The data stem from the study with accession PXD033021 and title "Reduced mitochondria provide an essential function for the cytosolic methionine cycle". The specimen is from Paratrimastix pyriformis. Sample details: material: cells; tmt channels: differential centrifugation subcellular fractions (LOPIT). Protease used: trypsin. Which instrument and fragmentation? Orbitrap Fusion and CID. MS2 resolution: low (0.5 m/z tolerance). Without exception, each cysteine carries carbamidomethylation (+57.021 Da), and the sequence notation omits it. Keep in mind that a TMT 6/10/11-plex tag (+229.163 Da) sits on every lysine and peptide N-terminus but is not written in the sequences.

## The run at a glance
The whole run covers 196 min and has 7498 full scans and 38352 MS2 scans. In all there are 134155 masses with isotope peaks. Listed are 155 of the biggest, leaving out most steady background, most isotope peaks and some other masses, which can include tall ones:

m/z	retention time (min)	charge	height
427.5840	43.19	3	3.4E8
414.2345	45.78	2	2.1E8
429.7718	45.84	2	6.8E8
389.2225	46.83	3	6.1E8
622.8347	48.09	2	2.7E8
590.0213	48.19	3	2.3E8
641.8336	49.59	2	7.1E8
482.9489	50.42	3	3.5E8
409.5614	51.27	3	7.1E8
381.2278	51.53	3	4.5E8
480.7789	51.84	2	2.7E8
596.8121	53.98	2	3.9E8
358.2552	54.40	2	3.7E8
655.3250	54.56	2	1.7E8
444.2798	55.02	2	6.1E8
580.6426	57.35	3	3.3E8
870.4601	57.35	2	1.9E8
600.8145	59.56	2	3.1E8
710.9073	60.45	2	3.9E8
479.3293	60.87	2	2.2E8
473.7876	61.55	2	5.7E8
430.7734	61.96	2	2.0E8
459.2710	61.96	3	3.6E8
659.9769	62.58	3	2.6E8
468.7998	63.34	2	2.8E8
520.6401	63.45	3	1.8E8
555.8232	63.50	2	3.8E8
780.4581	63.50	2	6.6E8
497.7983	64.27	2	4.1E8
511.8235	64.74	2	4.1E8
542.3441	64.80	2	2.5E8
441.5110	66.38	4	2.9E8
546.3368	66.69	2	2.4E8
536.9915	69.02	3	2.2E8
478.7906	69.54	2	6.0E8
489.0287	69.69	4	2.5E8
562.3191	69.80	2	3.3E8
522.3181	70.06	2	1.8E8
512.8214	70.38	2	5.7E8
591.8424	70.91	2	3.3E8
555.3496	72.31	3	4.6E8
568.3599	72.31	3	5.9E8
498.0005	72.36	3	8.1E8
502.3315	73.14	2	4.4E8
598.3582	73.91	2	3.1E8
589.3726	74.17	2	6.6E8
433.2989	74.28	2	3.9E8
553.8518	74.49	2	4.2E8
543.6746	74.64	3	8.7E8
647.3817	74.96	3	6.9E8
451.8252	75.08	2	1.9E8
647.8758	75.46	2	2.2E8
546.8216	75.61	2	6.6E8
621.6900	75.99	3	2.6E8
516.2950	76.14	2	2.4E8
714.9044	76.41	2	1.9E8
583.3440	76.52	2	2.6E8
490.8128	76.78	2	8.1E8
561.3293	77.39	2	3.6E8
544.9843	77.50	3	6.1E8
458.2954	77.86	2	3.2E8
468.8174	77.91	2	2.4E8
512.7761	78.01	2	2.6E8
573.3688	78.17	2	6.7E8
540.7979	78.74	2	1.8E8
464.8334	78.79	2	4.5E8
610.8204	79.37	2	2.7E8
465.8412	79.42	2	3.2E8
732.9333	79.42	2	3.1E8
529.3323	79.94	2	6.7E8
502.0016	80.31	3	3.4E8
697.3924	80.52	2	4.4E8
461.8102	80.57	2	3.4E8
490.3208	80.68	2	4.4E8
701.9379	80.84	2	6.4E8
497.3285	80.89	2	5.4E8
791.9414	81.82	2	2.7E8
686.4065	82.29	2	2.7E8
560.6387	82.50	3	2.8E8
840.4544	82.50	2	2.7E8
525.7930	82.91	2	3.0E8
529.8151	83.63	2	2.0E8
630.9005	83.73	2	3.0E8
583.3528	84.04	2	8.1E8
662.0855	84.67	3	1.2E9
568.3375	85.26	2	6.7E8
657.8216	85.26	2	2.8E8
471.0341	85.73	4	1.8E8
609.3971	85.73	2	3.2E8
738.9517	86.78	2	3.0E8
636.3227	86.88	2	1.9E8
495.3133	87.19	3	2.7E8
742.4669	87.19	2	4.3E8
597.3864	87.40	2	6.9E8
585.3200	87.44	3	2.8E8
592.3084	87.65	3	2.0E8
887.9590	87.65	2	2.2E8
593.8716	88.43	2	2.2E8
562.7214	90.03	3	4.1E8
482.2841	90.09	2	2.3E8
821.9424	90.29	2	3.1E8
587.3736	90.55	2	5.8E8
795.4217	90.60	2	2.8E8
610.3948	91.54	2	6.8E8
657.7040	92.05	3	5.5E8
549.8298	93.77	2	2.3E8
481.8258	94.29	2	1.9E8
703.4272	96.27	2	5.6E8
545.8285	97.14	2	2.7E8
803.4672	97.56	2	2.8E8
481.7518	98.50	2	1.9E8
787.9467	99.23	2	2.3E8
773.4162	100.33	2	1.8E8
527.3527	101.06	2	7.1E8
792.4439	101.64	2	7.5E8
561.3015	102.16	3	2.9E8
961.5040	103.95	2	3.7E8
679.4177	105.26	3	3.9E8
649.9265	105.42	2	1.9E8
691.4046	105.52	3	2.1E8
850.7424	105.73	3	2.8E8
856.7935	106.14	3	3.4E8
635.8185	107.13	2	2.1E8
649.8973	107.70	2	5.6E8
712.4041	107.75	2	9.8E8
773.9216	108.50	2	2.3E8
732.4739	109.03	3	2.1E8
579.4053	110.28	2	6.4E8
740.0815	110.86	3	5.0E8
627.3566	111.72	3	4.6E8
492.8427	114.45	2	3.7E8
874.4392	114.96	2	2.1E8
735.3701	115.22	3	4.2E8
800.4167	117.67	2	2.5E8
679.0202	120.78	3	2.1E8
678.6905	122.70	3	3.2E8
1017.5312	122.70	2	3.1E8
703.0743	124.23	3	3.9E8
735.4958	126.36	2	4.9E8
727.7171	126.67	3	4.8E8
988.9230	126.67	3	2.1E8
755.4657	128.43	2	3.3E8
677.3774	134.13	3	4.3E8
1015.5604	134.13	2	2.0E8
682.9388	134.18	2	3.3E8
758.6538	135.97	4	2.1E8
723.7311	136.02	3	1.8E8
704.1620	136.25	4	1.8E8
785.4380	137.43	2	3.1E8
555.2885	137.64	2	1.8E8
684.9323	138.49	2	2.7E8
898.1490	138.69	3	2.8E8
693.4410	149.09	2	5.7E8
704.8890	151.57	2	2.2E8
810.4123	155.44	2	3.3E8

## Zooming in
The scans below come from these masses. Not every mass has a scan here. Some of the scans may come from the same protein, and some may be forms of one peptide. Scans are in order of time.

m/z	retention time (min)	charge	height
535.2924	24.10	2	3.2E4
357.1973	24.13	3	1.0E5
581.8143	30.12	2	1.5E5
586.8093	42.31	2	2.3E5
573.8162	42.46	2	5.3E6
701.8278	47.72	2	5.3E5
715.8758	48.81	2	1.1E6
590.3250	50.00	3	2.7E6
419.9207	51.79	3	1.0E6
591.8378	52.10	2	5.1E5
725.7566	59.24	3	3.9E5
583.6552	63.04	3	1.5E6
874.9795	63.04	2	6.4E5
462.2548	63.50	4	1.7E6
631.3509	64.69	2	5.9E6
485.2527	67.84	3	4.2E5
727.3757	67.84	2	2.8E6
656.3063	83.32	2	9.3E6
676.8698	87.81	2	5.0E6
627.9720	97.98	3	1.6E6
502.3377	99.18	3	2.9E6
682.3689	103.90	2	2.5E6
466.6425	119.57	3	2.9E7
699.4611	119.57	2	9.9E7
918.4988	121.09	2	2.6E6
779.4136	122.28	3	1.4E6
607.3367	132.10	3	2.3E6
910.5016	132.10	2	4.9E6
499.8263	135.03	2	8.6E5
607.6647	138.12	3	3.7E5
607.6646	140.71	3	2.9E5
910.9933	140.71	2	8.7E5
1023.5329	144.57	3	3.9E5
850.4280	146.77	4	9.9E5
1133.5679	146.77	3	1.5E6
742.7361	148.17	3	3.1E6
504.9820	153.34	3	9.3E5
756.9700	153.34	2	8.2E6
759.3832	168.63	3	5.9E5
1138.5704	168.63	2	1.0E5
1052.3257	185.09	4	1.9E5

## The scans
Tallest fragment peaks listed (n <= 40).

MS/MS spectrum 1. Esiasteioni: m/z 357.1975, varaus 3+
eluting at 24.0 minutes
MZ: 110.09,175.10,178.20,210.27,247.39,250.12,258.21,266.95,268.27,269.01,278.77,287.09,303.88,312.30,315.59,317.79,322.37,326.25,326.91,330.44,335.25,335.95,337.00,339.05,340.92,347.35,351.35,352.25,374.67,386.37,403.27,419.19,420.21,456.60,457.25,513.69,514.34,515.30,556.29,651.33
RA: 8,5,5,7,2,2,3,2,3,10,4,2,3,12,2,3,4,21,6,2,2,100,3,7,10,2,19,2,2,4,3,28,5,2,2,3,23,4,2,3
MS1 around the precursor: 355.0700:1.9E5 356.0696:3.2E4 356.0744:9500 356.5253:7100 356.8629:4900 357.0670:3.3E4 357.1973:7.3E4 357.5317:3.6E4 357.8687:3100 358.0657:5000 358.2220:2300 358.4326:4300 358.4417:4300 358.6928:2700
Interpreted peaks: 175.10 is y1, 419.19 is y3, 210.27 is y3(2+), 556.29 is y4, 278.77 is y4(2+), 386.37 is b2, 514.34 is b3, 651.33 is b4, 326.25 is b4(2+), 351.35 is p-H2O(3+), 110.09 is imm. H, 420.21 is y3 isotope, 515.30 is b3 isotope
Best hit: GVQHPM[Oxidation]R - 99%
Protein: Vacuolar protein sorting-associated protein 35 (PAPYR_12477, A0ABQ8U1U7)

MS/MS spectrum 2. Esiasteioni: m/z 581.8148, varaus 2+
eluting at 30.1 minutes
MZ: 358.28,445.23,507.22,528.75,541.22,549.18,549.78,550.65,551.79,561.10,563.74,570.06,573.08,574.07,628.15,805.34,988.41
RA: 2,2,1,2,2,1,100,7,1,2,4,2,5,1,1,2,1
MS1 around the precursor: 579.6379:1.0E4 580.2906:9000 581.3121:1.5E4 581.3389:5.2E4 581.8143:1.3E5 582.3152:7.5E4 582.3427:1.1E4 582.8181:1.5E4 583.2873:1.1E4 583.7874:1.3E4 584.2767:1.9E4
Interpreted peaks: 988.41 is b7
Best hit: QQAANM[Oxidation]VR - 90%
Protein: Vacuolar protein sorting-associated protein 35 (PAPYR_12477, A0ABQ8U1U7)

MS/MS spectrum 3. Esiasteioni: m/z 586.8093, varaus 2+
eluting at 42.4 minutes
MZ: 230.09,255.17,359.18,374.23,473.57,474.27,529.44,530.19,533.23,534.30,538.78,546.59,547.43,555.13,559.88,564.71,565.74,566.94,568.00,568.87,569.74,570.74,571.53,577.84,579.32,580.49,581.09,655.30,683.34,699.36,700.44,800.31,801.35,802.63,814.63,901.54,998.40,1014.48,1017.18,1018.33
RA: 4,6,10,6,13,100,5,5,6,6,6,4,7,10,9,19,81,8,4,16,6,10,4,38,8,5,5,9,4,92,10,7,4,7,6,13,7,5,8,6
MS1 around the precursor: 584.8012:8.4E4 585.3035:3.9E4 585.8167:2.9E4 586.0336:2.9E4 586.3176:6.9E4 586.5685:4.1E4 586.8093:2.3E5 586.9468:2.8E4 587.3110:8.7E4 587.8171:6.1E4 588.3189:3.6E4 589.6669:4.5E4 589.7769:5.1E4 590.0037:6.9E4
Interpreted peaks: 699.36 is y7, 359.18 is b1, 474.27 is b2, 800.31 is b6, 901.54 is b7, 998.40 is b8, 255.17 is y2-NH3, 577.84 is p-H2O(2+), 700.44 is y7 isotope, 801.35 is b6 isotope
Best hit: EDPASATPR - 80%; something unlisted - 20%
Protein: Endoplasmic reticulum membrane protein 65 (PAPYR_2323, A0ABQ8UUQ8), if the peptide is right

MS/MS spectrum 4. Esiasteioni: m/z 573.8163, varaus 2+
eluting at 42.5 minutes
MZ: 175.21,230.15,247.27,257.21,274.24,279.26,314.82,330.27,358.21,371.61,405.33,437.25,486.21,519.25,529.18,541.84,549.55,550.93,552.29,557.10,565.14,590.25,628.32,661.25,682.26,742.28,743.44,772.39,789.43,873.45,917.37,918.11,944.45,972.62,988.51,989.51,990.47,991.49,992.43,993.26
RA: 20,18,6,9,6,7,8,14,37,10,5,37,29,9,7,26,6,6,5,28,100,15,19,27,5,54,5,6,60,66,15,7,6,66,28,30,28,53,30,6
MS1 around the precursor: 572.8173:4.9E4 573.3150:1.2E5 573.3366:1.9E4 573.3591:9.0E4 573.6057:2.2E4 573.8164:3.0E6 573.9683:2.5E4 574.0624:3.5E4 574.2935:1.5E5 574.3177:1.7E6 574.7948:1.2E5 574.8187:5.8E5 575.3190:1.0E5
Interpreted peaks: 175.21 is y1, 274.24 is y2, 405.33 is y3, 519.25 is y4, 590.25 is y5, 661.25 is y6, 789.43 is y7, 358.21 is b1, 486.21 is b2, 557.10 is b3, 628.32 is b4, 742.28 is b5, 873.45 is b6, 972.62 is b7, 257.21 is y2-NH3, 772.39 is y7-NH3, 330.27 is a1, 529.18 is a3, 944.45 is a7, 565.14 is p-H2O(2+), 743.44 is b5 isotope
Best hit: QQAANMVR - 99%
Protein: Vacuolar protein sorting-associated protein 35 (PAPYR_12477, A0ABQ8U1U7)

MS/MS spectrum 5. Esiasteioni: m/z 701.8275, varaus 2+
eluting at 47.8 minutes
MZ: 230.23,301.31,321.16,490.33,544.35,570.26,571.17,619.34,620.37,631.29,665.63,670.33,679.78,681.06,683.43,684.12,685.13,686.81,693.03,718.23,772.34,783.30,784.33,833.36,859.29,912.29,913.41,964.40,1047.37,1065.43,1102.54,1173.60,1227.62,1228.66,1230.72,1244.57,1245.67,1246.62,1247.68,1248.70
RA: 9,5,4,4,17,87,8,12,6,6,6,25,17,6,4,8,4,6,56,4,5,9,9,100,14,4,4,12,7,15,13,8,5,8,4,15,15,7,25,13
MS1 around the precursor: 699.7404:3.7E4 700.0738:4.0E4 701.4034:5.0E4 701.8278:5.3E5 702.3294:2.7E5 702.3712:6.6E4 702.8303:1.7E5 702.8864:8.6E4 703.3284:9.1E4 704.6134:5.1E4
Interpreted peaks: 570.26 is y4, 772.34 is y6, 859.29 is y7, 1102.54 is y9, 301.31 is b1, 544.35 is b3, 631.29 is b4, 718.23 is b5, 833.36 is b6, 964.40 is b7, 1065.43 is b8, 1228.66 is b9, 321.16 is y2-NH3, 1047.37 is b8-H2O, 693.03 is p-H2O(2+), 571.17 is y4 isotope
Best hit: ANESSDMTYR - 99%
Protein: Vacuolar protein sorting-associated protein 35 (PAPYR_12477, A0ABQ8U1U7)

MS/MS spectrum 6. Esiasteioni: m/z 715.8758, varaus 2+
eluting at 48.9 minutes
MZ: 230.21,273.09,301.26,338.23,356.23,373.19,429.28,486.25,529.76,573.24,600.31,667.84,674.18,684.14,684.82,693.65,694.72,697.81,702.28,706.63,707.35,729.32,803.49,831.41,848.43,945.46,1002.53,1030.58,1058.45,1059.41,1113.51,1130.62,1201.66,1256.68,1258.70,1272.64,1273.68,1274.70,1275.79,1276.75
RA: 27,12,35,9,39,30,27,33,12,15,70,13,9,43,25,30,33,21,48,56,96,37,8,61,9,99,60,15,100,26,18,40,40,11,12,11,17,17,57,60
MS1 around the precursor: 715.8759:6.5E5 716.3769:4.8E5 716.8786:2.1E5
Interpreted peaks: 373.19 is y3, 600.31 is y5, 729.32 is y6, 945.46 is y8, 1002.53 is y9, 1130.62 is y10, 301.26 is b1, 429.28 is b2, 573.24 is b4, 702.28 is b5, 831.41 is b6, 1058.45 is b8, 1256.68 is b10, 1113.51 is y10-NH3, 273.09 is a1, 486.25 is y4 or b3, 707.35 is p-H2O(2+), 1059.41 is b8 isotope
Best hit: AQGSEENLPTR - 99%
Protein: Nucleolar MIF4G domain-containing protein 1 (PAPYR_12533, A0ABQ8U1R6)

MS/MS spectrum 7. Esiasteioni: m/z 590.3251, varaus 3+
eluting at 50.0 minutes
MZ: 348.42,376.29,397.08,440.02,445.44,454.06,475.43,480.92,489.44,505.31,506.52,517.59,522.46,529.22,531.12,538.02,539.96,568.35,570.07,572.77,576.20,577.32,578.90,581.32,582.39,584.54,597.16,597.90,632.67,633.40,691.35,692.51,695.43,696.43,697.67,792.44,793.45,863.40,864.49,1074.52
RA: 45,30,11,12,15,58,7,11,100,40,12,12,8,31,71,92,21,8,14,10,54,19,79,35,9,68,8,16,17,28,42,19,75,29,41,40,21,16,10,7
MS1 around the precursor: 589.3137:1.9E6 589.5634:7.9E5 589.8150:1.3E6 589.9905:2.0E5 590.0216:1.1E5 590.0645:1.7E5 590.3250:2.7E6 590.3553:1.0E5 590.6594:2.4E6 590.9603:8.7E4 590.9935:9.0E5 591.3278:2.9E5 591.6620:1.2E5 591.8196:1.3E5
Interpreted peaks: 376.29 is y1, 505.31 is y2, 576.20 is y3, 691.35 is y4, 863.40 is y6, 1074.52 is y8, 538.02 is y8(2+), 581.32 is b3, 695.43 is b4, 348.42 is b4(2+), 454.06 is b6(2+), 539.96 is b8(2+), 597.16 is b9(2+), 632.67 is b10(2+), 697.67 is b11(2+), 489.44 is y7(2+) or b7(2+), 792.44 is y5 or b5, 584.54 is p-H2O(3+), 577.32 is y3 isotope, 582.39 is b3 isotope, 692.51 is y4 isotope, 696.43 is b4 isotope, 864.49 is y6 isotope
Best hit: LTHNPNATDAEK - 99%
Protein: Charged multivesicular body protein 6 (PAPYR_4089, A0ABQ8UKF6)

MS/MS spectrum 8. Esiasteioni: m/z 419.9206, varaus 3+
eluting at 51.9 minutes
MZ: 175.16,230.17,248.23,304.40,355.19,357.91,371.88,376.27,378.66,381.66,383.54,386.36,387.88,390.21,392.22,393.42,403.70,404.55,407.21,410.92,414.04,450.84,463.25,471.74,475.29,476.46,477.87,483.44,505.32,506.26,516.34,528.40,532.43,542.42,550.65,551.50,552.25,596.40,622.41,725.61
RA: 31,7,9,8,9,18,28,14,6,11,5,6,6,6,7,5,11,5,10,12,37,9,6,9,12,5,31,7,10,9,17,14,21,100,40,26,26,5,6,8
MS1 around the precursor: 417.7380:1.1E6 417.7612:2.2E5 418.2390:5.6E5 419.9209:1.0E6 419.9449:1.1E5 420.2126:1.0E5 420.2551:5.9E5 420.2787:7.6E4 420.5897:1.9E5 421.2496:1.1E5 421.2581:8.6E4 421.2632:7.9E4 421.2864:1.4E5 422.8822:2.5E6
Interpreted peaks: 175.16 is y1, 516.34 is y4, 386.36 is b1, 371.88 is b4(2+), 477.87 is b6(2+), 542.42 is b7(2+), 596.40 is b3-NH3, 414.04 is p-H2O(3+)
Best hit: RINEVIER - 50%; something unlisted - 50%
Protein: Charged multivesicular body protein 6 (PAPYR_4089, A0ABQ8UKF6), if the peptide is right

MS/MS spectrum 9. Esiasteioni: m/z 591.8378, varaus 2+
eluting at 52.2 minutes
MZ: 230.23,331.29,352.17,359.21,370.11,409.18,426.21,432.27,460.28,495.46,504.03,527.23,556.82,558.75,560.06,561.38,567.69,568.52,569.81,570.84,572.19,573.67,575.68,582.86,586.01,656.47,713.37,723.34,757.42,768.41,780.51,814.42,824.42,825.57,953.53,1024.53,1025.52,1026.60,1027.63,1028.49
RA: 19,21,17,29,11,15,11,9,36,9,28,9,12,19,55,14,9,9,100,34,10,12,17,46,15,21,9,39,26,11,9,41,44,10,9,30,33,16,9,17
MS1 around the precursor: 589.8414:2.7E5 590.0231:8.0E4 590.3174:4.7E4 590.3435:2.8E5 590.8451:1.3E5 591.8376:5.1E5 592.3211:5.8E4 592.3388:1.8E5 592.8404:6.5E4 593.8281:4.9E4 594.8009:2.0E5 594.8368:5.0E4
Interpreted peaks: 426.21 is y4, 527.23 is y5, 723.34 is y7, 824.42 is y8, 359.21 is b1, 460.28 is b2, 656.47 is b4, 757.42 is b5, 814.42 is b6, 352.17 is y3-NH3, 409.18 is y4-NH3, 331.29 is a1, 432.27 is a2, 582.86 is p-H2O(2+), 825.57 is y8 isotope
Best hit: ETPVTGPPR - 99%
Protein: Palmitoyltransferase (PAPYR_4221, A0ABQ8UKT7)

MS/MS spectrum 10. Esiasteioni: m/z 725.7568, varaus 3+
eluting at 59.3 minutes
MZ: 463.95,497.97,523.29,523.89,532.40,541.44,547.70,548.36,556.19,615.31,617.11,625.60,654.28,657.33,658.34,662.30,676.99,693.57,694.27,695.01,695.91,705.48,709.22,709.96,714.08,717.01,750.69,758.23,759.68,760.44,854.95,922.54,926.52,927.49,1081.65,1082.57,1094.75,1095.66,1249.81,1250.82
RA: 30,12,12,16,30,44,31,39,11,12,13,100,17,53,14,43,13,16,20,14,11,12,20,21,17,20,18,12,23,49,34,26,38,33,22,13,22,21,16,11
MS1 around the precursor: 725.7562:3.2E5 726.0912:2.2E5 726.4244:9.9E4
Interpreted peaks: none
Best hit: unknown

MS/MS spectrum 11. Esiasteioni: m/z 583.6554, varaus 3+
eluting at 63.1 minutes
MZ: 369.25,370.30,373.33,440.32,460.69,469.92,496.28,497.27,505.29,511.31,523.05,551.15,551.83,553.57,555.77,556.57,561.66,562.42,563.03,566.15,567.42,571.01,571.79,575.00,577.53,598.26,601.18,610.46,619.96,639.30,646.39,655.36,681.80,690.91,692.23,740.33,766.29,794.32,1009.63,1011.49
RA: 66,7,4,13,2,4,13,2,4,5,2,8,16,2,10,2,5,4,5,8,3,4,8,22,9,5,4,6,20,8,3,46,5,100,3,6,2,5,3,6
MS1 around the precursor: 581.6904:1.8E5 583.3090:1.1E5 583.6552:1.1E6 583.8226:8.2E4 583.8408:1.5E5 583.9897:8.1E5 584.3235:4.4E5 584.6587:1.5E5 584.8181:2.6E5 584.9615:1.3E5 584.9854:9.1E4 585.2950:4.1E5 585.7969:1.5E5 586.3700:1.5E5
Interpreted peaks: 369.25 is y3, 440.32 is y4, 511.31 is y5, 639.30 is y7, 740.33 is y8, 598.26 is b4, 469.92 is b8(2+), 1009.63 is b9, 505.29 is b9(2+), 555.77 is b10(2+), 619.96 is b12(2+), 655.36 is b13(2+), 690.91 is b14(2+), 460.69 is b8-H2O(2+), 496.28 is b9-H2O(2+), 681.80 is b14-H2O(2+), 370.30 is y3 isotope
Best hit: EAPAPAATATGAAAPPR - 90%
Protein: Vacuolar protein sorting-associated protein 35 (PAPYR_12477, A0ABQ8U1U7)

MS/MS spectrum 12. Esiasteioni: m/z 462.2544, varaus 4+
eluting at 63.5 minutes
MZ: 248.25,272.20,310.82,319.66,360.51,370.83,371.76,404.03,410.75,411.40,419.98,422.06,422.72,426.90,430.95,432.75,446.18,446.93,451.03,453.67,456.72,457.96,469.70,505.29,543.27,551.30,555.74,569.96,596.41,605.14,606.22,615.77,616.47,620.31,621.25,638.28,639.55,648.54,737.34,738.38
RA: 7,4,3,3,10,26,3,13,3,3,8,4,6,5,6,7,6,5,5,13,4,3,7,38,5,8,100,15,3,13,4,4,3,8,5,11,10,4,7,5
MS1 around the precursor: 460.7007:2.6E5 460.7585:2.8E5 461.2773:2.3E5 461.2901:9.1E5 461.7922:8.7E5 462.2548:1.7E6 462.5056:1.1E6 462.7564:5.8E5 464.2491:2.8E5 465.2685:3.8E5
Interpreted peaks: 555.74 is y9(2+), 370.83 is y9(3+), 605.14 is y10(2+), 648.54 is y11(2+), 551.30 is b3, 737.34 is b5, 639.55 is y11-H2O(2+), 620.31 is b4-H2O, 638.28 is b4 or b10(2+)
Best hit: SSFSVTAIRPHQMR - 90%
Protein: 60S ribosomal protein L6-B (PAPYR_9642, A0ABQ8UDH0)

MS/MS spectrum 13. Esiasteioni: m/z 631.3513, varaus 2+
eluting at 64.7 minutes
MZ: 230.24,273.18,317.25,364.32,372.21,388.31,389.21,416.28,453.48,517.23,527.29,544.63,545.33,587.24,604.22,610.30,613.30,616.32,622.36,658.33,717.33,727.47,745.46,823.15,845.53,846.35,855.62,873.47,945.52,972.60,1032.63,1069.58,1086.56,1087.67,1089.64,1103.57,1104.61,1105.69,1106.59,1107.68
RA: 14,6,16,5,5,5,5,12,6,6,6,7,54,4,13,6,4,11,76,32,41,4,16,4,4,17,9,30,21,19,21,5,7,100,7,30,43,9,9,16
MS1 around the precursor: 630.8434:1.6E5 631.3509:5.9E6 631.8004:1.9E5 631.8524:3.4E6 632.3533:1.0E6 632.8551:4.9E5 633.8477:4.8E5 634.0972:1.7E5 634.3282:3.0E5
Interpreted peaks: 389.21 is y3, 604.22 is y5, 717.33 is y6, 846.35 is y7, 945.52 is y8, 317.25 is b1, 416.28 is b2, 545.33 is b3, 658.33 is b4, 745.46 is b5, 873.47 is b6, 972.60 is b7, 1087.67 is b8, 273.18 is y2-NH3, 372.21 is y3-NH3, 587.24 is y5-NH3, 527.29 is b3-H2O, 727.47 is b5-H2O, 855.62 is b6-H2O, 1069.58 is b8-H2O, 388.31 is a2, 845.53 is a6, 622.36 is p-H2O(2+)
Best hit: SVEISQVDR - 99%
Protein: Charged multivesicular body protein 6 (PAPYR_4089, A0ABQ8UKF6)

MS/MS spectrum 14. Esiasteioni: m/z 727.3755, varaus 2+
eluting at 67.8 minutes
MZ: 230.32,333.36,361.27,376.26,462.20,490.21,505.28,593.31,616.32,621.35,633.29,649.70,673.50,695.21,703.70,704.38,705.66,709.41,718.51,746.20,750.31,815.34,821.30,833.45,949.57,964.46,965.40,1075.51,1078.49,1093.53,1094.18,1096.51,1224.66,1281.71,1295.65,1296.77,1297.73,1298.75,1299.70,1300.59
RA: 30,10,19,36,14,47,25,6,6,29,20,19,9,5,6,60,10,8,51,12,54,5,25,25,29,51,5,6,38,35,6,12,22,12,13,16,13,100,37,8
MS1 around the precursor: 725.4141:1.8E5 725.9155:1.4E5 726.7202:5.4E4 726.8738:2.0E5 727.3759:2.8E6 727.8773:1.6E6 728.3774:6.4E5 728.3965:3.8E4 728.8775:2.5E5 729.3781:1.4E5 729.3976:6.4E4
Interpreted peaks: 376.26 is y1, 505.28 is y2, 633.29 is y3, 704.38 is y4, 833.45 is y5, 964.46 is y6, 1093.53 is y7, 361.27 is b1, 490.21 is b2, 621.35 is b3, 750.31 is b4, 821.30 is b5, 1078.49 is b7, 616.32 is y3-NH3, 815.34 is y5-H2O, 1075.51 is y7-H2O, 462.20 is a2, 593.31 is a3, 718.51 is p-H2O(2+), 965.40 is y6 isotope
Best hit: MEMEAQEK - 99%
Protein: 26S proteasome non-ATPase regulatory subunit 4 (PAPYR_1174, A0ABQ8USA9)

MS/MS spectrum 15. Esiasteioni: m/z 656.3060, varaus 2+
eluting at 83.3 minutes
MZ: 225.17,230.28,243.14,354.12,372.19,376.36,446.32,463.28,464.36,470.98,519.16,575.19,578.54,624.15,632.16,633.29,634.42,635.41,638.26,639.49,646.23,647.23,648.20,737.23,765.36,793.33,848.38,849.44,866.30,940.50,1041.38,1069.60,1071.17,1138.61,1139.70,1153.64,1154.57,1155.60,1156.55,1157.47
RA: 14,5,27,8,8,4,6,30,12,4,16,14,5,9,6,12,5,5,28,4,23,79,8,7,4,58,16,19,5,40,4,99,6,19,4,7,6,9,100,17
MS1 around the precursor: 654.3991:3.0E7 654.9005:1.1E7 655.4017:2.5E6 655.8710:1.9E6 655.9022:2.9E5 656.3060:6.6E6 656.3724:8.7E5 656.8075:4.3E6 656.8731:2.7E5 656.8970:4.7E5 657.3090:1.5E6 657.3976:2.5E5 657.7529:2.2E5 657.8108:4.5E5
Interpreted peaks: 243.14 is y2, 372.19 is y3, 519.16 is y4, 737.23 is y6, 866.30 is y7, 446.32 is b2, 575.19 is b3, 646.23 is b4, 793.33 is b5, 940.50 is b6, 1069.60 is b7, 1156.55 is b8, 225.17 is y2-H2O, 354.12 is y3-H2O, 848.38 is y7-H2O, 1138.61 is b8-H2O, 765.36 is a5, 647.23 is p-H2O(2+), 1139.70 is b8-H2O isotope, 1157.47 is b8 isotope
Best hit: SEEAFFESH - 99%
Protein: 60S ribosomal protein L6-B (PAPYR_9642, A0ABQ8UDH0)

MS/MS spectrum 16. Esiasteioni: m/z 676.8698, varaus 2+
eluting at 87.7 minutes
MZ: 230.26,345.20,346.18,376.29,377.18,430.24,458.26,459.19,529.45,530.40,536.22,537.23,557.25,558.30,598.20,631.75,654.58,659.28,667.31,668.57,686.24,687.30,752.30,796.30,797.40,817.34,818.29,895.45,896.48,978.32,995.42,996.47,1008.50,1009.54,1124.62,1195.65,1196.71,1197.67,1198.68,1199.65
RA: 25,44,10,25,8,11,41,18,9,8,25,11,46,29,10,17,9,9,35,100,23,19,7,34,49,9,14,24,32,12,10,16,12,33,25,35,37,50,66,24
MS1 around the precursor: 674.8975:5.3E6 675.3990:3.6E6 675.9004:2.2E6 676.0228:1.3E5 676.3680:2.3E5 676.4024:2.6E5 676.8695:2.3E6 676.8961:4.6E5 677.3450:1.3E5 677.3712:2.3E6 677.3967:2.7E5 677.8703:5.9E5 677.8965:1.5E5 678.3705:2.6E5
Interpreted peaks: 376.29 is y1, 536.22 is y2, 667.31 is y3, 796.30 is y4, 895.45 is y5, 1008.50 is y6, 345.20 is b1, 458.26 is b2, 557.25 is b3, 686.24 is b4, 817.34 is b5, 430.24 is a2, 529.45 is a3, 377.18 is y1 isotope, 537.23 is y2 isotope
Best hit: DLVEMCK - 99%
Protein: Vacuolar protein sorting-associated protein 35 (PAPYR_12477, A0ABQ8U1U7)

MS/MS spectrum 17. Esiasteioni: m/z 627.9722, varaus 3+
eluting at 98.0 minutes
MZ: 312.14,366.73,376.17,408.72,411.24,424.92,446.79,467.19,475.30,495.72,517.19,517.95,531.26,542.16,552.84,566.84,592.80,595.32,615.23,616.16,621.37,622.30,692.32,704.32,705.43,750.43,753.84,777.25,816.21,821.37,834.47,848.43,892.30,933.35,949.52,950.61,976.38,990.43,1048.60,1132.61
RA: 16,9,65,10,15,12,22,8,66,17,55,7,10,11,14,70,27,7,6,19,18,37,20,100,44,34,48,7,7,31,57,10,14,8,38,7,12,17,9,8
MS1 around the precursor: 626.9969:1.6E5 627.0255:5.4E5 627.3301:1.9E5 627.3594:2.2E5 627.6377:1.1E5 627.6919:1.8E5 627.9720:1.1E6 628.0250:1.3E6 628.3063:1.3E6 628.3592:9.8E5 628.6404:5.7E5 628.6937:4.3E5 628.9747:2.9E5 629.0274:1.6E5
Interpreted peaks: 312.14 is y2, 542.16 is y4, 834.47 is y6, 933.35 is y7, 467.19 is y7(2+), 990.43 is y8, 495.72 is y8(2+), 531.26 is y9(2+), 621.37 is b3, 692.32 is b4, 821.37 is b5, 411.24 is b5(2+), 892.30 is b6, 446.79 is b6(2+), 949.52 is b7, 475.30 is b7(2+), 1048.60 is b8, 816.21 is y6-H2O, 622.30 is p-H2O(3+), 950.61 is b7 isotope
Best hit: MIFAEAGVEYDDHR - 99%
Protein: Charged multivesicular body protein 6 (PAPYR_4089, A0ABQ8UKF6)

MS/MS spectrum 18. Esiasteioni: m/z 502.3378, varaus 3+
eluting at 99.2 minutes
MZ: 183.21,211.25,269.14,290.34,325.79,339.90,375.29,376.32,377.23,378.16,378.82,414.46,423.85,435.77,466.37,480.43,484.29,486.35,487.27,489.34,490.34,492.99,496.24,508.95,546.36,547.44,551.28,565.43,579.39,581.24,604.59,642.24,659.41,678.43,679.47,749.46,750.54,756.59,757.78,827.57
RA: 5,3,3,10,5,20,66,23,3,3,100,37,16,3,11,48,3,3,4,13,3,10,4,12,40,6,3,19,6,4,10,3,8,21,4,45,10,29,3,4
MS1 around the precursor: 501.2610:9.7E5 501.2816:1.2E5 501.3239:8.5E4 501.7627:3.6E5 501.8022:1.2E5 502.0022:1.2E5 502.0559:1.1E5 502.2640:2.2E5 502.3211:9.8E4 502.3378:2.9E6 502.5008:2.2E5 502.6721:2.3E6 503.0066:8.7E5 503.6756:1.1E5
Interpreted peaks: 489.34 is y2, 546.36 is y3, 659.41 is y4, 756.59 is y5, 378.82 is y5(2+), 827.57 is y6, 414.46 is y6(2+), 579.39 is b3, 290.34 is b3(2+), 678.43 is b4, 339.90 is b4(2+), 749.46 is b5, 375.29 is b5(2+), 423.85 is b6(2+), 480.43 is b7(2+), 508.95 is b8(2+), 565.43 is b9(2+), 551.28 is a3, 490.34 is y2 isotope, 547.44 is y3 isotope, 679.47 is b4 isotope, 750.54 is b5 isotope, 757.78 is y5 isotope
Best hit: LHVVAPLGLK - 99%
Protein: Beta-lactamase (PAPYR_4976, A0ABQ8UL67)

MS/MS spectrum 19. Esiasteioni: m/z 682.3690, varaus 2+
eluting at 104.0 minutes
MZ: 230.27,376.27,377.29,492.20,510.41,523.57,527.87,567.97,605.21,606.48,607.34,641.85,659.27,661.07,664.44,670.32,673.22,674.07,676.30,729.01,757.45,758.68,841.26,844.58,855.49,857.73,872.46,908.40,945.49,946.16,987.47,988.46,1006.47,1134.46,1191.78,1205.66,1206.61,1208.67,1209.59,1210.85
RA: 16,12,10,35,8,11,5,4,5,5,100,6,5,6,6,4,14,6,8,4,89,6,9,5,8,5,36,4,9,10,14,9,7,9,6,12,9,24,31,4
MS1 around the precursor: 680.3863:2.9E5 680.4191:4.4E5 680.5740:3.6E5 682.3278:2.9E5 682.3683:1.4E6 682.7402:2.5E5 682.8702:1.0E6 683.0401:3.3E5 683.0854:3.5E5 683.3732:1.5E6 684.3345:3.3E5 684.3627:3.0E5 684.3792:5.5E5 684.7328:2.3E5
Interpreted peaks: 376.27 is y1, 757.45 is y4, 872.46 is y5, 987.47 is y6, 492.20 is b2, 607.34 is b3, 841.26 is b5, 988.46 is b6, 855.49 is y5-NH3, 673.22 is p-H2O(2+)
Best hit: FDDAYFK - 98%
Protein: 60S ribosomal protein L6-B (PAPYR_9642, A0ABQ8UDH0)

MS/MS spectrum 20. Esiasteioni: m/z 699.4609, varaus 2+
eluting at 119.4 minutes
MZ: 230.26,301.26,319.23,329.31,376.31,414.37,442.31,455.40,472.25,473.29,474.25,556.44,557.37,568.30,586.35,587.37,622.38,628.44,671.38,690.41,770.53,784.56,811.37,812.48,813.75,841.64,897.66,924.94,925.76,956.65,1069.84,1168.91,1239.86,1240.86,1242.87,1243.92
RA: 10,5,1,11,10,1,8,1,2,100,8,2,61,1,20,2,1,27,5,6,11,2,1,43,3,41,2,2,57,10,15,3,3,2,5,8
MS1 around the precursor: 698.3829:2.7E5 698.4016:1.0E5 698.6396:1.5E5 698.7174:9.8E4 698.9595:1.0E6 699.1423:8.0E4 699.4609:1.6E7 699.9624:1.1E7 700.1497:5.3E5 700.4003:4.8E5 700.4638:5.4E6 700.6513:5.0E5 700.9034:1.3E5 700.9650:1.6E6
Interpreted peaks: 376.31 is y1, 473.29 is y2, 586.35 is y3, 770.53 is y5, 841.64 is y6, 956.65 is y7, 1069.84 is y8, 329.31 is b1, 442.31 is b2, 557.37 is b3, 628.44 is b4, 812.48 is b6, 925.76 is b7, 455.40 is y2-H2O, 301.26 is a1, 414.37 is a2, 671.38 is a5, 784.56 is a6, 897.66 is a7, 690.41 is p-H2O(2+), 474.25 is y2 isotope, 587.37 is y3 isotope
Best hit: VLDAALLPK - 99%
Protein: 60S ribosomal protein L6-B (PAPYR_9642, A0ABQ8UDH0)

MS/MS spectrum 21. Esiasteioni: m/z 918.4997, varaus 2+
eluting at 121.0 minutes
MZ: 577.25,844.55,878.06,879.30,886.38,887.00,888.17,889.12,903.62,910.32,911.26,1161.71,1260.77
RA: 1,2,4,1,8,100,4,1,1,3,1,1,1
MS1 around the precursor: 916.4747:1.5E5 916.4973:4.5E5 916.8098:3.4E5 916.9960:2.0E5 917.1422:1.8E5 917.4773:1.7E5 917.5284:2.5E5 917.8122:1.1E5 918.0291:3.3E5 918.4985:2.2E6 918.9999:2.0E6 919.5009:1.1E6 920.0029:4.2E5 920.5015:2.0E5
Interpreted peaks: 577.25 is y5, 910.32 is p-NH3(2+)
Best hit: EM[Oxidation]SNNLLLVTGPFR - 60%; something unlisted - 40%
Protein: 60S ribosomal protein L6-B (PAPYR_9642, A0ABQ8UDH0), if the peptide is right

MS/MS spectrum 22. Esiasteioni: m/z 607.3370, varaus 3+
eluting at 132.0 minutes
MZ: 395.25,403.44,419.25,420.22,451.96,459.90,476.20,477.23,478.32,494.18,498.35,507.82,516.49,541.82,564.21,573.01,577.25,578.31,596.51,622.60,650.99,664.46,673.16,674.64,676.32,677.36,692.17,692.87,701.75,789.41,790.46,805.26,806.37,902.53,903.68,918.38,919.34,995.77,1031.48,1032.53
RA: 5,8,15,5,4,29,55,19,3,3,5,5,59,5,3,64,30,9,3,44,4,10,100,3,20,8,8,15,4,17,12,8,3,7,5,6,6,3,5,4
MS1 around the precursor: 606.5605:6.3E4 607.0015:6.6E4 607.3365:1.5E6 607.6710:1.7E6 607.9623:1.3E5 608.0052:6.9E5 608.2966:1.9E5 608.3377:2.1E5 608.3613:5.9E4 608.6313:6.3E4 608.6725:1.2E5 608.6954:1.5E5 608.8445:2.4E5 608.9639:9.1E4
Interpreted peaks: 419.25 is y3, 476.20 is y4, 676.32 is y6, 789.41 is y7, 395.25 is y7(2+), 902.53 is y8, 451.96 is y8(2+), 805.26 is b5, 918.38 is b6, 459.90 is b6(2+), 1031.48 is b7, 516.49 is b7(2+), 573.01 is b8(2+), 673.16 is b10(2+), 577.25 is y5 or b3, 622.60 is y11(2+) or b9(2+), 692.87 is b11-H2O(2+) or b11-NH3(2+), 420.22 is y3 isotope, 477.23 is y4 isotope, 677.36 is y6 isotope, 806.37 is b5 isotope, 903.68 is y8 isotope, 1032.53 is b7 isotope
Best hit: EMSNNLLLVTGPFR - 99%
Protein: 60S ribosomal protein L6-B (PAPYR_9642, A0ABQ8UDH0)

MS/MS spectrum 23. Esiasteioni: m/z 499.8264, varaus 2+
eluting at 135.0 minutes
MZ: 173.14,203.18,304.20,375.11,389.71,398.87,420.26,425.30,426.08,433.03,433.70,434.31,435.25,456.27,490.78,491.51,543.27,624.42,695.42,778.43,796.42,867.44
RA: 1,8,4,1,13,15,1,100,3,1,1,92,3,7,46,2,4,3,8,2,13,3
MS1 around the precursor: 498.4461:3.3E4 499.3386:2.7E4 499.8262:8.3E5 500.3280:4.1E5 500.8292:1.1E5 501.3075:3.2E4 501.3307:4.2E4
Interpreted peaks: 203.18 is y2, 304.20 is y3, 543.27 is y6, 456.27 is b2, 624.42 is b4, 695.42 is b5, 796.42 is b6, 867.44 is b7, 778.43 is b6-H2O, 490.78 is p-H2O(2+)
Best hit: LIPAATAL - 99%
Protein: G-protein coupled receptors family 2 profile 2 domain-containing protein (PAPYR_4663, A0ABQ8UM65)

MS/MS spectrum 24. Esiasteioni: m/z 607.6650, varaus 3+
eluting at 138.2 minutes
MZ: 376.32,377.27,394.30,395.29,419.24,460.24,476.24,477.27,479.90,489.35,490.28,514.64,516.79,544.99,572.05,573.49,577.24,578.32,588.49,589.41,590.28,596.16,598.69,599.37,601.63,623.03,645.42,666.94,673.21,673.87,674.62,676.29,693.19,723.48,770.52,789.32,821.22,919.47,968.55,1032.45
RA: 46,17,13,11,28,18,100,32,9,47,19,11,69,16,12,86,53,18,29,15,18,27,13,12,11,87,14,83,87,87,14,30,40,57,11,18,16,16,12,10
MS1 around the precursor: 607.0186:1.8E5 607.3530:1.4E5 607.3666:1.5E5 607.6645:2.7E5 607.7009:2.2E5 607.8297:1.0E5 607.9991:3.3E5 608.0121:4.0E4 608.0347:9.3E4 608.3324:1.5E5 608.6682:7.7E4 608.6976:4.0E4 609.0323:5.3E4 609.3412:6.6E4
Interpreted peaks: 419.24 is y3, 476.24 is y4, 676.29 is y6, 919.47 is b6, 1032.45 is b7, 516.79 is b7(2+), 573.49 is b8(2+), 673.87 is b10(2+), 577.24 is y5 or b3, 623.03 is y11(2+) or b9(2+), 789.32 is y7 or b5-NH3, 601.63 is p-H2O(3+), 477.27 is y4 isotope
Best hit: EMSNN[Deamidated]LLLVTGPFR - 45%; EMSN[Deamidated]NLLLVTGPFR - 35%; something unlisted - 20%
Same sequence; the site is what is uncertain.
Protein: 60S ribosomal protein L6-B (PAPYR_9642, A0ABQ8UDH0), if the peptide is right

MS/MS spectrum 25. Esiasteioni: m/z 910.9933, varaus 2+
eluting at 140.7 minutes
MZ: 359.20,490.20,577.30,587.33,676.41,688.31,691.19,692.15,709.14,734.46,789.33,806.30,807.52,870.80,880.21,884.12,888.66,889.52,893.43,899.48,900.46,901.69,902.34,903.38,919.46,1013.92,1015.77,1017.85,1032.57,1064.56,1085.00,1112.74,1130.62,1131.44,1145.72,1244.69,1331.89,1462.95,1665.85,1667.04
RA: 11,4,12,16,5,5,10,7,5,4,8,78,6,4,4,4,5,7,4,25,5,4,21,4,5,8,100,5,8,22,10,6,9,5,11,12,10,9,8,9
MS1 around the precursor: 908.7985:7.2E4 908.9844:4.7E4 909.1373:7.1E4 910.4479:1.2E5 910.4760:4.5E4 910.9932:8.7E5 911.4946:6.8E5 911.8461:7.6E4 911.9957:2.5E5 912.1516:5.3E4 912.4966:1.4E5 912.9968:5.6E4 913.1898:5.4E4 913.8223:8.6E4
Interpreted peaks: 676.41 is y6, 1015.77 is y9, 1130.62 is y10, 1331.89 is y12, 1462.95 is y13, 359.20 is b1, 490.20 is b2, 691.19 is b4, 806.30 is b5, 919.46 is b6, 1032.57 is b7, 1145.72 is b8, 1112.74 is y10-H2O, 577.30 is b3 or y5, 789.33 is b5-NH3 or y7, 1244.69 is y11 or b9, 1131.44 is y10 isotope
Best hit: EMSNN[Deamidated]LLLVTGPFR - 98%
Protein: 60S ribosomal protein L6-B (PAPYR_9642, A0ABQ8UDH0)

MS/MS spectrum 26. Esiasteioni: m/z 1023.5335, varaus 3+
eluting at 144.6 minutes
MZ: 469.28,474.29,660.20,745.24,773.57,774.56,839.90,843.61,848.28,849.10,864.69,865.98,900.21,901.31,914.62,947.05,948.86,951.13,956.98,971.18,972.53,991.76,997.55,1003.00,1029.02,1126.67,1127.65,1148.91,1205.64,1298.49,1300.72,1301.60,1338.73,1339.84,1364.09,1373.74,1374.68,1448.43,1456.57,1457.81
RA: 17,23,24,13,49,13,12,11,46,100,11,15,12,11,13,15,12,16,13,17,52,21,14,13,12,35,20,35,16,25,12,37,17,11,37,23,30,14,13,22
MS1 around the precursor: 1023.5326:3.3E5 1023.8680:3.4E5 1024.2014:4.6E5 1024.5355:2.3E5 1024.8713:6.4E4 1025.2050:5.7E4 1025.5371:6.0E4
Interpreted peaks: 469.28 is y3, 843.61 is y7, 900.21 is y8, 1126.67 is y10, 1338.73 is y12, 848.28 is y13(2+), 956.98 is y15(2+), 1148.91 is y19(2+), 1298.49 is y21(2+), 1364.09 is y22(2+), 474.29 is b2, 773.57 is b4, 1373.74 is b10, 914.62 is b12(2+), 1029.02 is b14(2+), 1300.72 is b20(2+), 865.98 is b11(2+) or y21(3+), 774.56 is b4 isotope, 1127.65 is y10 isotope, 1339.84 is y12 isotope
Best hit: IMWLPSEATDKPDLLGTTGDYMR - 99%
Protein: WD40 repeat protein (PAPYR_5930, A0ABQ8UIX0)

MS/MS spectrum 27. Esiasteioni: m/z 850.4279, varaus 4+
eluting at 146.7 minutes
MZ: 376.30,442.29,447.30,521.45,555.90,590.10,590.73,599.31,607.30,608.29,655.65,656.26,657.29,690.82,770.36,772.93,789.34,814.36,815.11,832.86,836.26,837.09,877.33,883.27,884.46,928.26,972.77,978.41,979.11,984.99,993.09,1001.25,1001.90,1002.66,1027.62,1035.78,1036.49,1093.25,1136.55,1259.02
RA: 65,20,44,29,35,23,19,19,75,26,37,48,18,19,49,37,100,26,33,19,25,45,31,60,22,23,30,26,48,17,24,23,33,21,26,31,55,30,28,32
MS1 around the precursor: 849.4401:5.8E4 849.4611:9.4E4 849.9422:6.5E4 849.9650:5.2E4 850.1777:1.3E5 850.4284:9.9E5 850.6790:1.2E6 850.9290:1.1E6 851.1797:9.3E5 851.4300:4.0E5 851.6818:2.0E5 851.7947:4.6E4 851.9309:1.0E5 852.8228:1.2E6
Interpreted peaks: 376.30 is y1, 447.30 is y2, 607.30 is y3, 690.82 is y9(2+), 928.26 is y13(2+), 978.41 is y14(2+), 1035.78 is y15(2+), 1259.02 is y20(2+), 770.36 is b5, 442.29 is b6(2+), 521.45 is b8(2+), 772.93 is b13(2+), 814.36 is b14-H2O(2+), 608.29 is y3 isotope
Best hit: TDPNIIGTSSIDTTCTIWDLETQCAK - 90%
Protein: WD40 repeat protein (PAPYR_5930, A0ABQ8UIX0)

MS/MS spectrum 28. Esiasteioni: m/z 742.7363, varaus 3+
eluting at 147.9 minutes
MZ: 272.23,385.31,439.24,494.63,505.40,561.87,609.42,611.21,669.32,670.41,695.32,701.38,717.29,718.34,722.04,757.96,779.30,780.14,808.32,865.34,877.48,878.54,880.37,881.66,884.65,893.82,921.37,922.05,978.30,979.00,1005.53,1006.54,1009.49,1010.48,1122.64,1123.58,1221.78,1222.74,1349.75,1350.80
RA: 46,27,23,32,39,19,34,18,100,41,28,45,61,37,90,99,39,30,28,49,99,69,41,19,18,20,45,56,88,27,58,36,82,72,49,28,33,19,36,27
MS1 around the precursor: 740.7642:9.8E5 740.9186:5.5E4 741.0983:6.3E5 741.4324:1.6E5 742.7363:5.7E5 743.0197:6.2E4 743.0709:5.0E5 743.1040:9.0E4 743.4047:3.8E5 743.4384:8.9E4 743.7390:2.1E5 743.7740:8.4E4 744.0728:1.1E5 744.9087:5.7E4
Interpreted peaks: 272.23 is y2, 385.31 is y3, 669.32 is y6, 877.48 is y8, 439.24 is y8(2+), 1005.53 is y9, 609.42 is y11(2+), 717.29 is b4, 880.37 is b5, 1009.49 is b6, 1122.64 is b7, 561.87 is b7(2+), 1221.78 is b8, 611.21 is b8(2+), 1349.75 is b9, 779.30 is b11(2+), 808.32 is b12(2+), 865.34 is b13(2+), 921.37 is b14(2+), 978.30 is b15(2+), 670.41 is y6 isotope, 878.54 is y8 isotope, 1006.54 is y9 isotope, 1123.58 is b7 isotope, 1222.74 is b8 isotope, 1350.80 is b9 isotope
Best hit: MNELYELVQHAGNIIPR - 99%
Protein: Vacuolar protein sorting-associated protein 35 (PAPYR_12477, A0ABQ8U1U7)

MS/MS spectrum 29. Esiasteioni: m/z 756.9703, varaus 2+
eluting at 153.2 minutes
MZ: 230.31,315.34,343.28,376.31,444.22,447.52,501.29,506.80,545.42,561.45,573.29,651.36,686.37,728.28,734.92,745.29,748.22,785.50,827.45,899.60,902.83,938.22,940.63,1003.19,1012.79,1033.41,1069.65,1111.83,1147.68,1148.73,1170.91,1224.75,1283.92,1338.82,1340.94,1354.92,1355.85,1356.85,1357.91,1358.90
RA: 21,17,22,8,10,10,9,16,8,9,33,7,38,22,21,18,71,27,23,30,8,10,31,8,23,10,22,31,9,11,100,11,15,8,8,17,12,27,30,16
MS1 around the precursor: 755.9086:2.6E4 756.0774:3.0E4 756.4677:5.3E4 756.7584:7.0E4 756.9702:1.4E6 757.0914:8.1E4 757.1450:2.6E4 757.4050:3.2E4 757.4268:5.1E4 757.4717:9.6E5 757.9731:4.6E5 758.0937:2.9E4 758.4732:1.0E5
Interpreted peaks: 501.29 is y4, 728.28 is y6, 827.45 is y7, 940.63 is y8, 1069.65 is y9, 1170.91 is y10, 343.28 is b1, 444.22 is b2, 573.29 is b3, 686.37 is b4, 785.50 is b5, 899.60 is b6, 1012.79 is b7, 1111.83 is b8, 1224.75 is b9, 1338.82 is b10, 315.34 is a1, 545.42 is a3, 748.22 is p-H2O(2+)
Best hit: ITELVNLVINR - 99%
Protein: Vacuolar protein sorting-associated protein 35 (PAPYR_12477, A0ABQ8U1U7)

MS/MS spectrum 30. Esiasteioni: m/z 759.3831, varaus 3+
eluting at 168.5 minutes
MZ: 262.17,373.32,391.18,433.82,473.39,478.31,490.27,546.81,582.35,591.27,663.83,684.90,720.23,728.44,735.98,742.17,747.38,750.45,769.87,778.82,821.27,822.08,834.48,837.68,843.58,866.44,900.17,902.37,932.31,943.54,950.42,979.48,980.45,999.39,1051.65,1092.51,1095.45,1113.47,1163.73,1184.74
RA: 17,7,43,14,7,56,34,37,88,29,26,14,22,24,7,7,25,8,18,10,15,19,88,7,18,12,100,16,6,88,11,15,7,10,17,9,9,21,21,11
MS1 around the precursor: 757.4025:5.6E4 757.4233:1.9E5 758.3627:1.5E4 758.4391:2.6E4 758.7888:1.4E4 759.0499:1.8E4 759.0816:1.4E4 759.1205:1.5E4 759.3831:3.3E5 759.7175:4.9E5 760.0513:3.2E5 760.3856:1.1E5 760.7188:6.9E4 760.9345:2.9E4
Interpreted peaks: 262.17 is y2, 391.18 is y3, 478.31 is y4, 591.27 is y5, 720.23 is y6, 821.27 is y7, 950.42 is y8, 1113.47 is y9, 866.44 is b6, 433.82 is b6(2+), 979.48 is b7, 490.27 is b7(2+), 1092.51 is b8, 546.81 is b8(2+), 1163.73 is b9, 582.35 is b9(2+), 663.83 is b10(2+), 728.44 is b11(2+), 778.82 is b12(2+), 843.58 is b13(2+), 900.17 is b14(2+), 943.54 is b15(2+), 1051.65 is b17(2+), 932.31 is y8-H2O, 1095.45 is y9-H2O, 769.87 is b12-H2O(2+), 834.48 is b13-H2O(2+), 980.45 is b7 isotope
Best hit: DFMTAALLAYETEISESR - 99%
Protein: Vacuolar protein sorting-associated protein 35 (PAPYR_12477, A0ABQ8U1U7)

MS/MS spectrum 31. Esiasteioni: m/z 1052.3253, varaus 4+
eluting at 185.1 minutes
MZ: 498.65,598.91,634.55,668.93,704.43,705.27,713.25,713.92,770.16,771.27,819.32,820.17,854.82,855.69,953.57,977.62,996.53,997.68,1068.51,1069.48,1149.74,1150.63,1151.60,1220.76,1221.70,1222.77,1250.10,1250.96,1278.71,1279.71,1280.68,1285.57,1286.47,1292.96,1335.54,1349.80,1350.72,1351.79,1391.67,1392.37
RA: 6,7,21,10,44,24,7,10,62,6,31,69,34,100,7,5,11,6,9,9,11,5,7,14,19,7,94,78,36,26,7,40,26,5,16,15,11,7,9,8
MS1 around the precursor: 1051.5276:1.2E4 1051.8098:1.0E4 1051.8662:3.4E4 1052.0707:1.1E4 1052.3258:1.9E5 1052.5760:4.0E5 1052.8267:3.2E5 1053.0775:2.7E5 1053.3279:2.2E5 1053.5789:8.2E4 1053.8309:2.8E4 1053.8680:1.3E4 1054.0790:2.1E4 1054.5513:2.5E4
Interpreted peaks: 1068.51 is y9, 1278.71 is y11, 1349.80 is y12, 1250.10 is y24(2+), 1285.57 is y25(2+), 1391.67 is y27(2+), 996.53 is b8, 598.91 is b10(2+), 634.55 is b11(2+), 770.16 is b14(2+), 953.57 is y8-H2O, 997.68 is b8 isotope, 1279.71 is y11 isotope, 1350.72 is y12 isotope
Best hit: ALEADPAVAEASALVAPLPTVAEASALVAPLPPEAEQELR - 60%; something unlisted - 40%
Protein: Vacuolar protein 8 (PAPYR_12634, A0ABQ8U601), if the peptide is right

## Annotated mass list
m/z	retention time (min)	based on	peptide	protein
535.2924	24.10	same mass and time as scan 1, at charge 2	GVQHPM[Oxidation]R	Vacuolar protein sorting-associated protein 35 (A0ABQ8U1U7)
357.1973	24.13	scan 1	GVQHPM[Oxidation]R	Vacuolar protein sorting-associated protein 35 (A0ABQ8U1U7)
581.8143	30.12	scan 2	QQAANM[Oxidation]VR	Vacuolar protein sorting-associated protein 35 (A0ABQ8U1U7)
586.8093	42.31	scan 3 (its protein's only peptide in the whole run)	EDPASATPR (uncertain)	Endoplasmic reticulum membrane protein 65 (A0ABQ8UUQ8), if the peptide is right (rests on one peptide)
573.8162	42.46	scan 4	QQAANMVR	Vacuolar protein sorting-associated protein 35 (A0ABQ8U1U7)
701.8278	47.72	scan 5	ANESSDMTYR	Vacuolar protein sorting-associated protein 35 (A0ABQ8U1U7)
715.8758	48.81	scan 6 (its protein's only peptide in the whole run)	AQGSEENLPTR	Nucleolar MIF4G domain-containing protein 1 (A0ABQ8U1R6) (rests on one peptide)
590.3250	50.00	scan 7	LTHNPNATDAEK	Charged multivesicular body protein 6 (A0ABQ8UKF6)
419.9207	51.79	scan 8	RINEVIER (uncertain)	Charged multivesicular body protein 6 (A0ABQ8UKF6), if the peptide is right
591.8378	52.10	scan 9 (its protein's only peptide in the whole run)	ETPVTGPPR	Palmitoyltransferase (A0ABQ8UKT7) (rests on one peptide)
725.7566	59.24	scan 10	unlabelled	-
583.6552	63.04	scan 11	EAPAPAATATGAAAPPR	Vacuolar protein sorting-associated protein 35 (A0ABQ8U1U7)
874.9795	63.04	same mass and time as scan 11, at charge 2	EAPAPAATATGAAAPPR	Vacuolar protein sorting-associated protein 35 (A0ABQ8U1U7)
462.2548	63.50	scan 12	SSFSVTAIRPHQMR	60S ribosomal protein L6-B (A0ABQ8UDH0)
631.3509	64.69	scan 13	SVEISQVDR	Charged multivesicular body protein 6 (A0ABQ8UKF6)
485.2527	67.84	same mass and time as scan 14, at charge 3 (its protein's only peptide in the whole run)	MEMEAQEK	26S proteasome non-ATPase regulatory subunit 4 (A0ABQ8USA9) (rests on one peptide)
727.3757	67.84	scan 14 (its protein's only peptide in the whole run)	MEMEAQEK	26S proteasome non-ATPase regulatory subunit 4 (A0ABQ8USA9) (rests on one peptide)
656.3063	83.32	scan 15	SEEAFFESH	60S ribosomal protein L6-B (A0ABQ8UDH0)
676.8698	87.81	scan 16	DLVEMCK	Vacuolar protein sorting-associated protein 35 (A0ABQ8U1U7)
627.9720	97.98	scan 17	MIFAEAGVEYDDHR	Charged multivesicular body protein 6 (A0ABQ8UKF6)
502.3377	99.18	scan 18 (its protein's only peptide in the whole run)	LHVVAPLGLK	Beta-lactamase (A0ABQ8UL67) (rests on one peptide)
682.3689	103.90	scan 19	FDDAYFK	60S ribosomal protein L6-B (A0ABQ8UDH0)
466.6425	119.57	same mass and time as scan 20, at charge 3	VLDAALLPK	60S ribosomal protein L6-B (A0ABQ8UDH0)
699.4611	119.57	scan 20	VLDAALLPK	60S ribosomal protein L6-B (A0ABQ8UDH0)
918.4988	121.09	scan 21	EM[Oxidation]SNNLLLVTGPFR (uncertain)	60S ribosomal protein L6-B (A0ABQ8UDH0), if the peptide is right
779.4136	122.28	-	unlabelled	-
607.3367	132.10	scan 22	EMSNNLLLVTGPFR	60S ribosomal protein L6-B (A0ABQ8UDH0)
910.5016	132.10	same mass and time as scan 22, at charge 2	EMSNNLLLVTGPFR	60S ribosomal protein L6-B (A0ABQ8UDH0)
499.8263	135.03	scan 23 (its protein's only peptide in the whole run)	LIPAATAL	G-protein coupled receptors family 2 profile 2 domain-containing protein (A0ABQ8UM65) (rests on one peptide)
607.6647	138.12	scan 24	EMSNN[Deamidated]LLLVTGPFR (only a guess)	60S ribosomal protein L6-B (A0ABQ8UDH0), if the peptide is right
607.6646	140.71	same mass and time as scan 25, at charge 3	EMSNN[Deamidated]LLLVTGPFR	60S ribosomal protein L6-B (A0ABQ8UDH0)
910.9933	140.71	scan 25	EMSNN[Deamidated]LLLVTGPFR	60S ribosomal protein L6-B (A0ABQ8UDH0)
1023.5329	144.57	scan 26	IMWLPSEATDKPDLLGTTGDYMR	WD40 repeat protein (A0ABQ8UIX0)
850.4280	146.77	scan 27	TDPNIIGTSSIDTTCTIWDLETQCAK	WD40 repeat protein (A0ABQ8UIX0)
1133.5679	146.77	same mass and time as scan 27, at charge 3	TDPNIIGTSSIDTTCTIWDLETQCAK	WD40 repeat protein (A0ABQ8UIX0)
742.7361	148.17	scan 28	MNELYELVQHAGNIIPR	Vacuolar protein sorting-associated protein 35 (A0ABQ8U1U7)
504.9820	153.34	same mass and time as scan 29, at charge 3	ITELVNLVINR	Vacuolar protein sorting-associated protein 35 (A0ABQ8U1U7)
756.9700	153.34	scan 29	ITELVNLVINR	Vacuolar protein sorting-associated protein 35 (A0ABQ8U1U7)
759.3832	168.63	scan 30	DFMTAALLAYETEISESR	Vacuolar protein sorting-associated protein 35 (A0ABQ8U1U7)
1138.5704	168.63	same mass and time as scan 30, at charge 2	DFMTAALLAYETEISESR	Vacuolar protein sorting-associated protein 35 (A0ABQ8U1U7)
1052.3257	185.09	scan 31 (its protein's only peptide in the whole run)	ALEADPAVAEASALVAPLPTVAEASALVAPLPPEAEQELR (uncertain)	Vacuolar protein 8 (A0ABQ8U601), if the peptide is right (rests on one peptide)

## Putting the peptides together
- Scans 1, 2, 4, 5, 11, 16, 28, 29 and 30: 8 peptides of Vacuolar protein sorting-associated protein 35 (PAPYR_12477, A0ABQ8U1U7). These scans cover residues 39-46, 105-121, 146-159, 418-434, 525-534, 636-653 and 778-788 of its 834 residues.
- Scans 7, 13 and 17: 3 peptides of Charged multivesicular body protein 6 (PAPYR_4089, A0ABQ8UKF6). These scans cover residues 21-34, 106-117 and 200-208 of its 409 residues. Scan 8 may belong here too.
- Scans 12, 15, 19, 20, 22 and 25: 5 peptides of 60S ribosomal protein L6-B (PAPYR_9642, A0ABQ8UDH0). These scans cover residues 26-39, 70-76, 85-93, 110-118 and 131-144 of its 145 residues. Scans 21 and 24 may belong here too.
- Scans 26 and 27: 2 peptides of WD40 repeat protein (PAPYR_5930, A0ABQ8UIX0). These scans cover residues 144-166 and 202-227 of its 399 residues.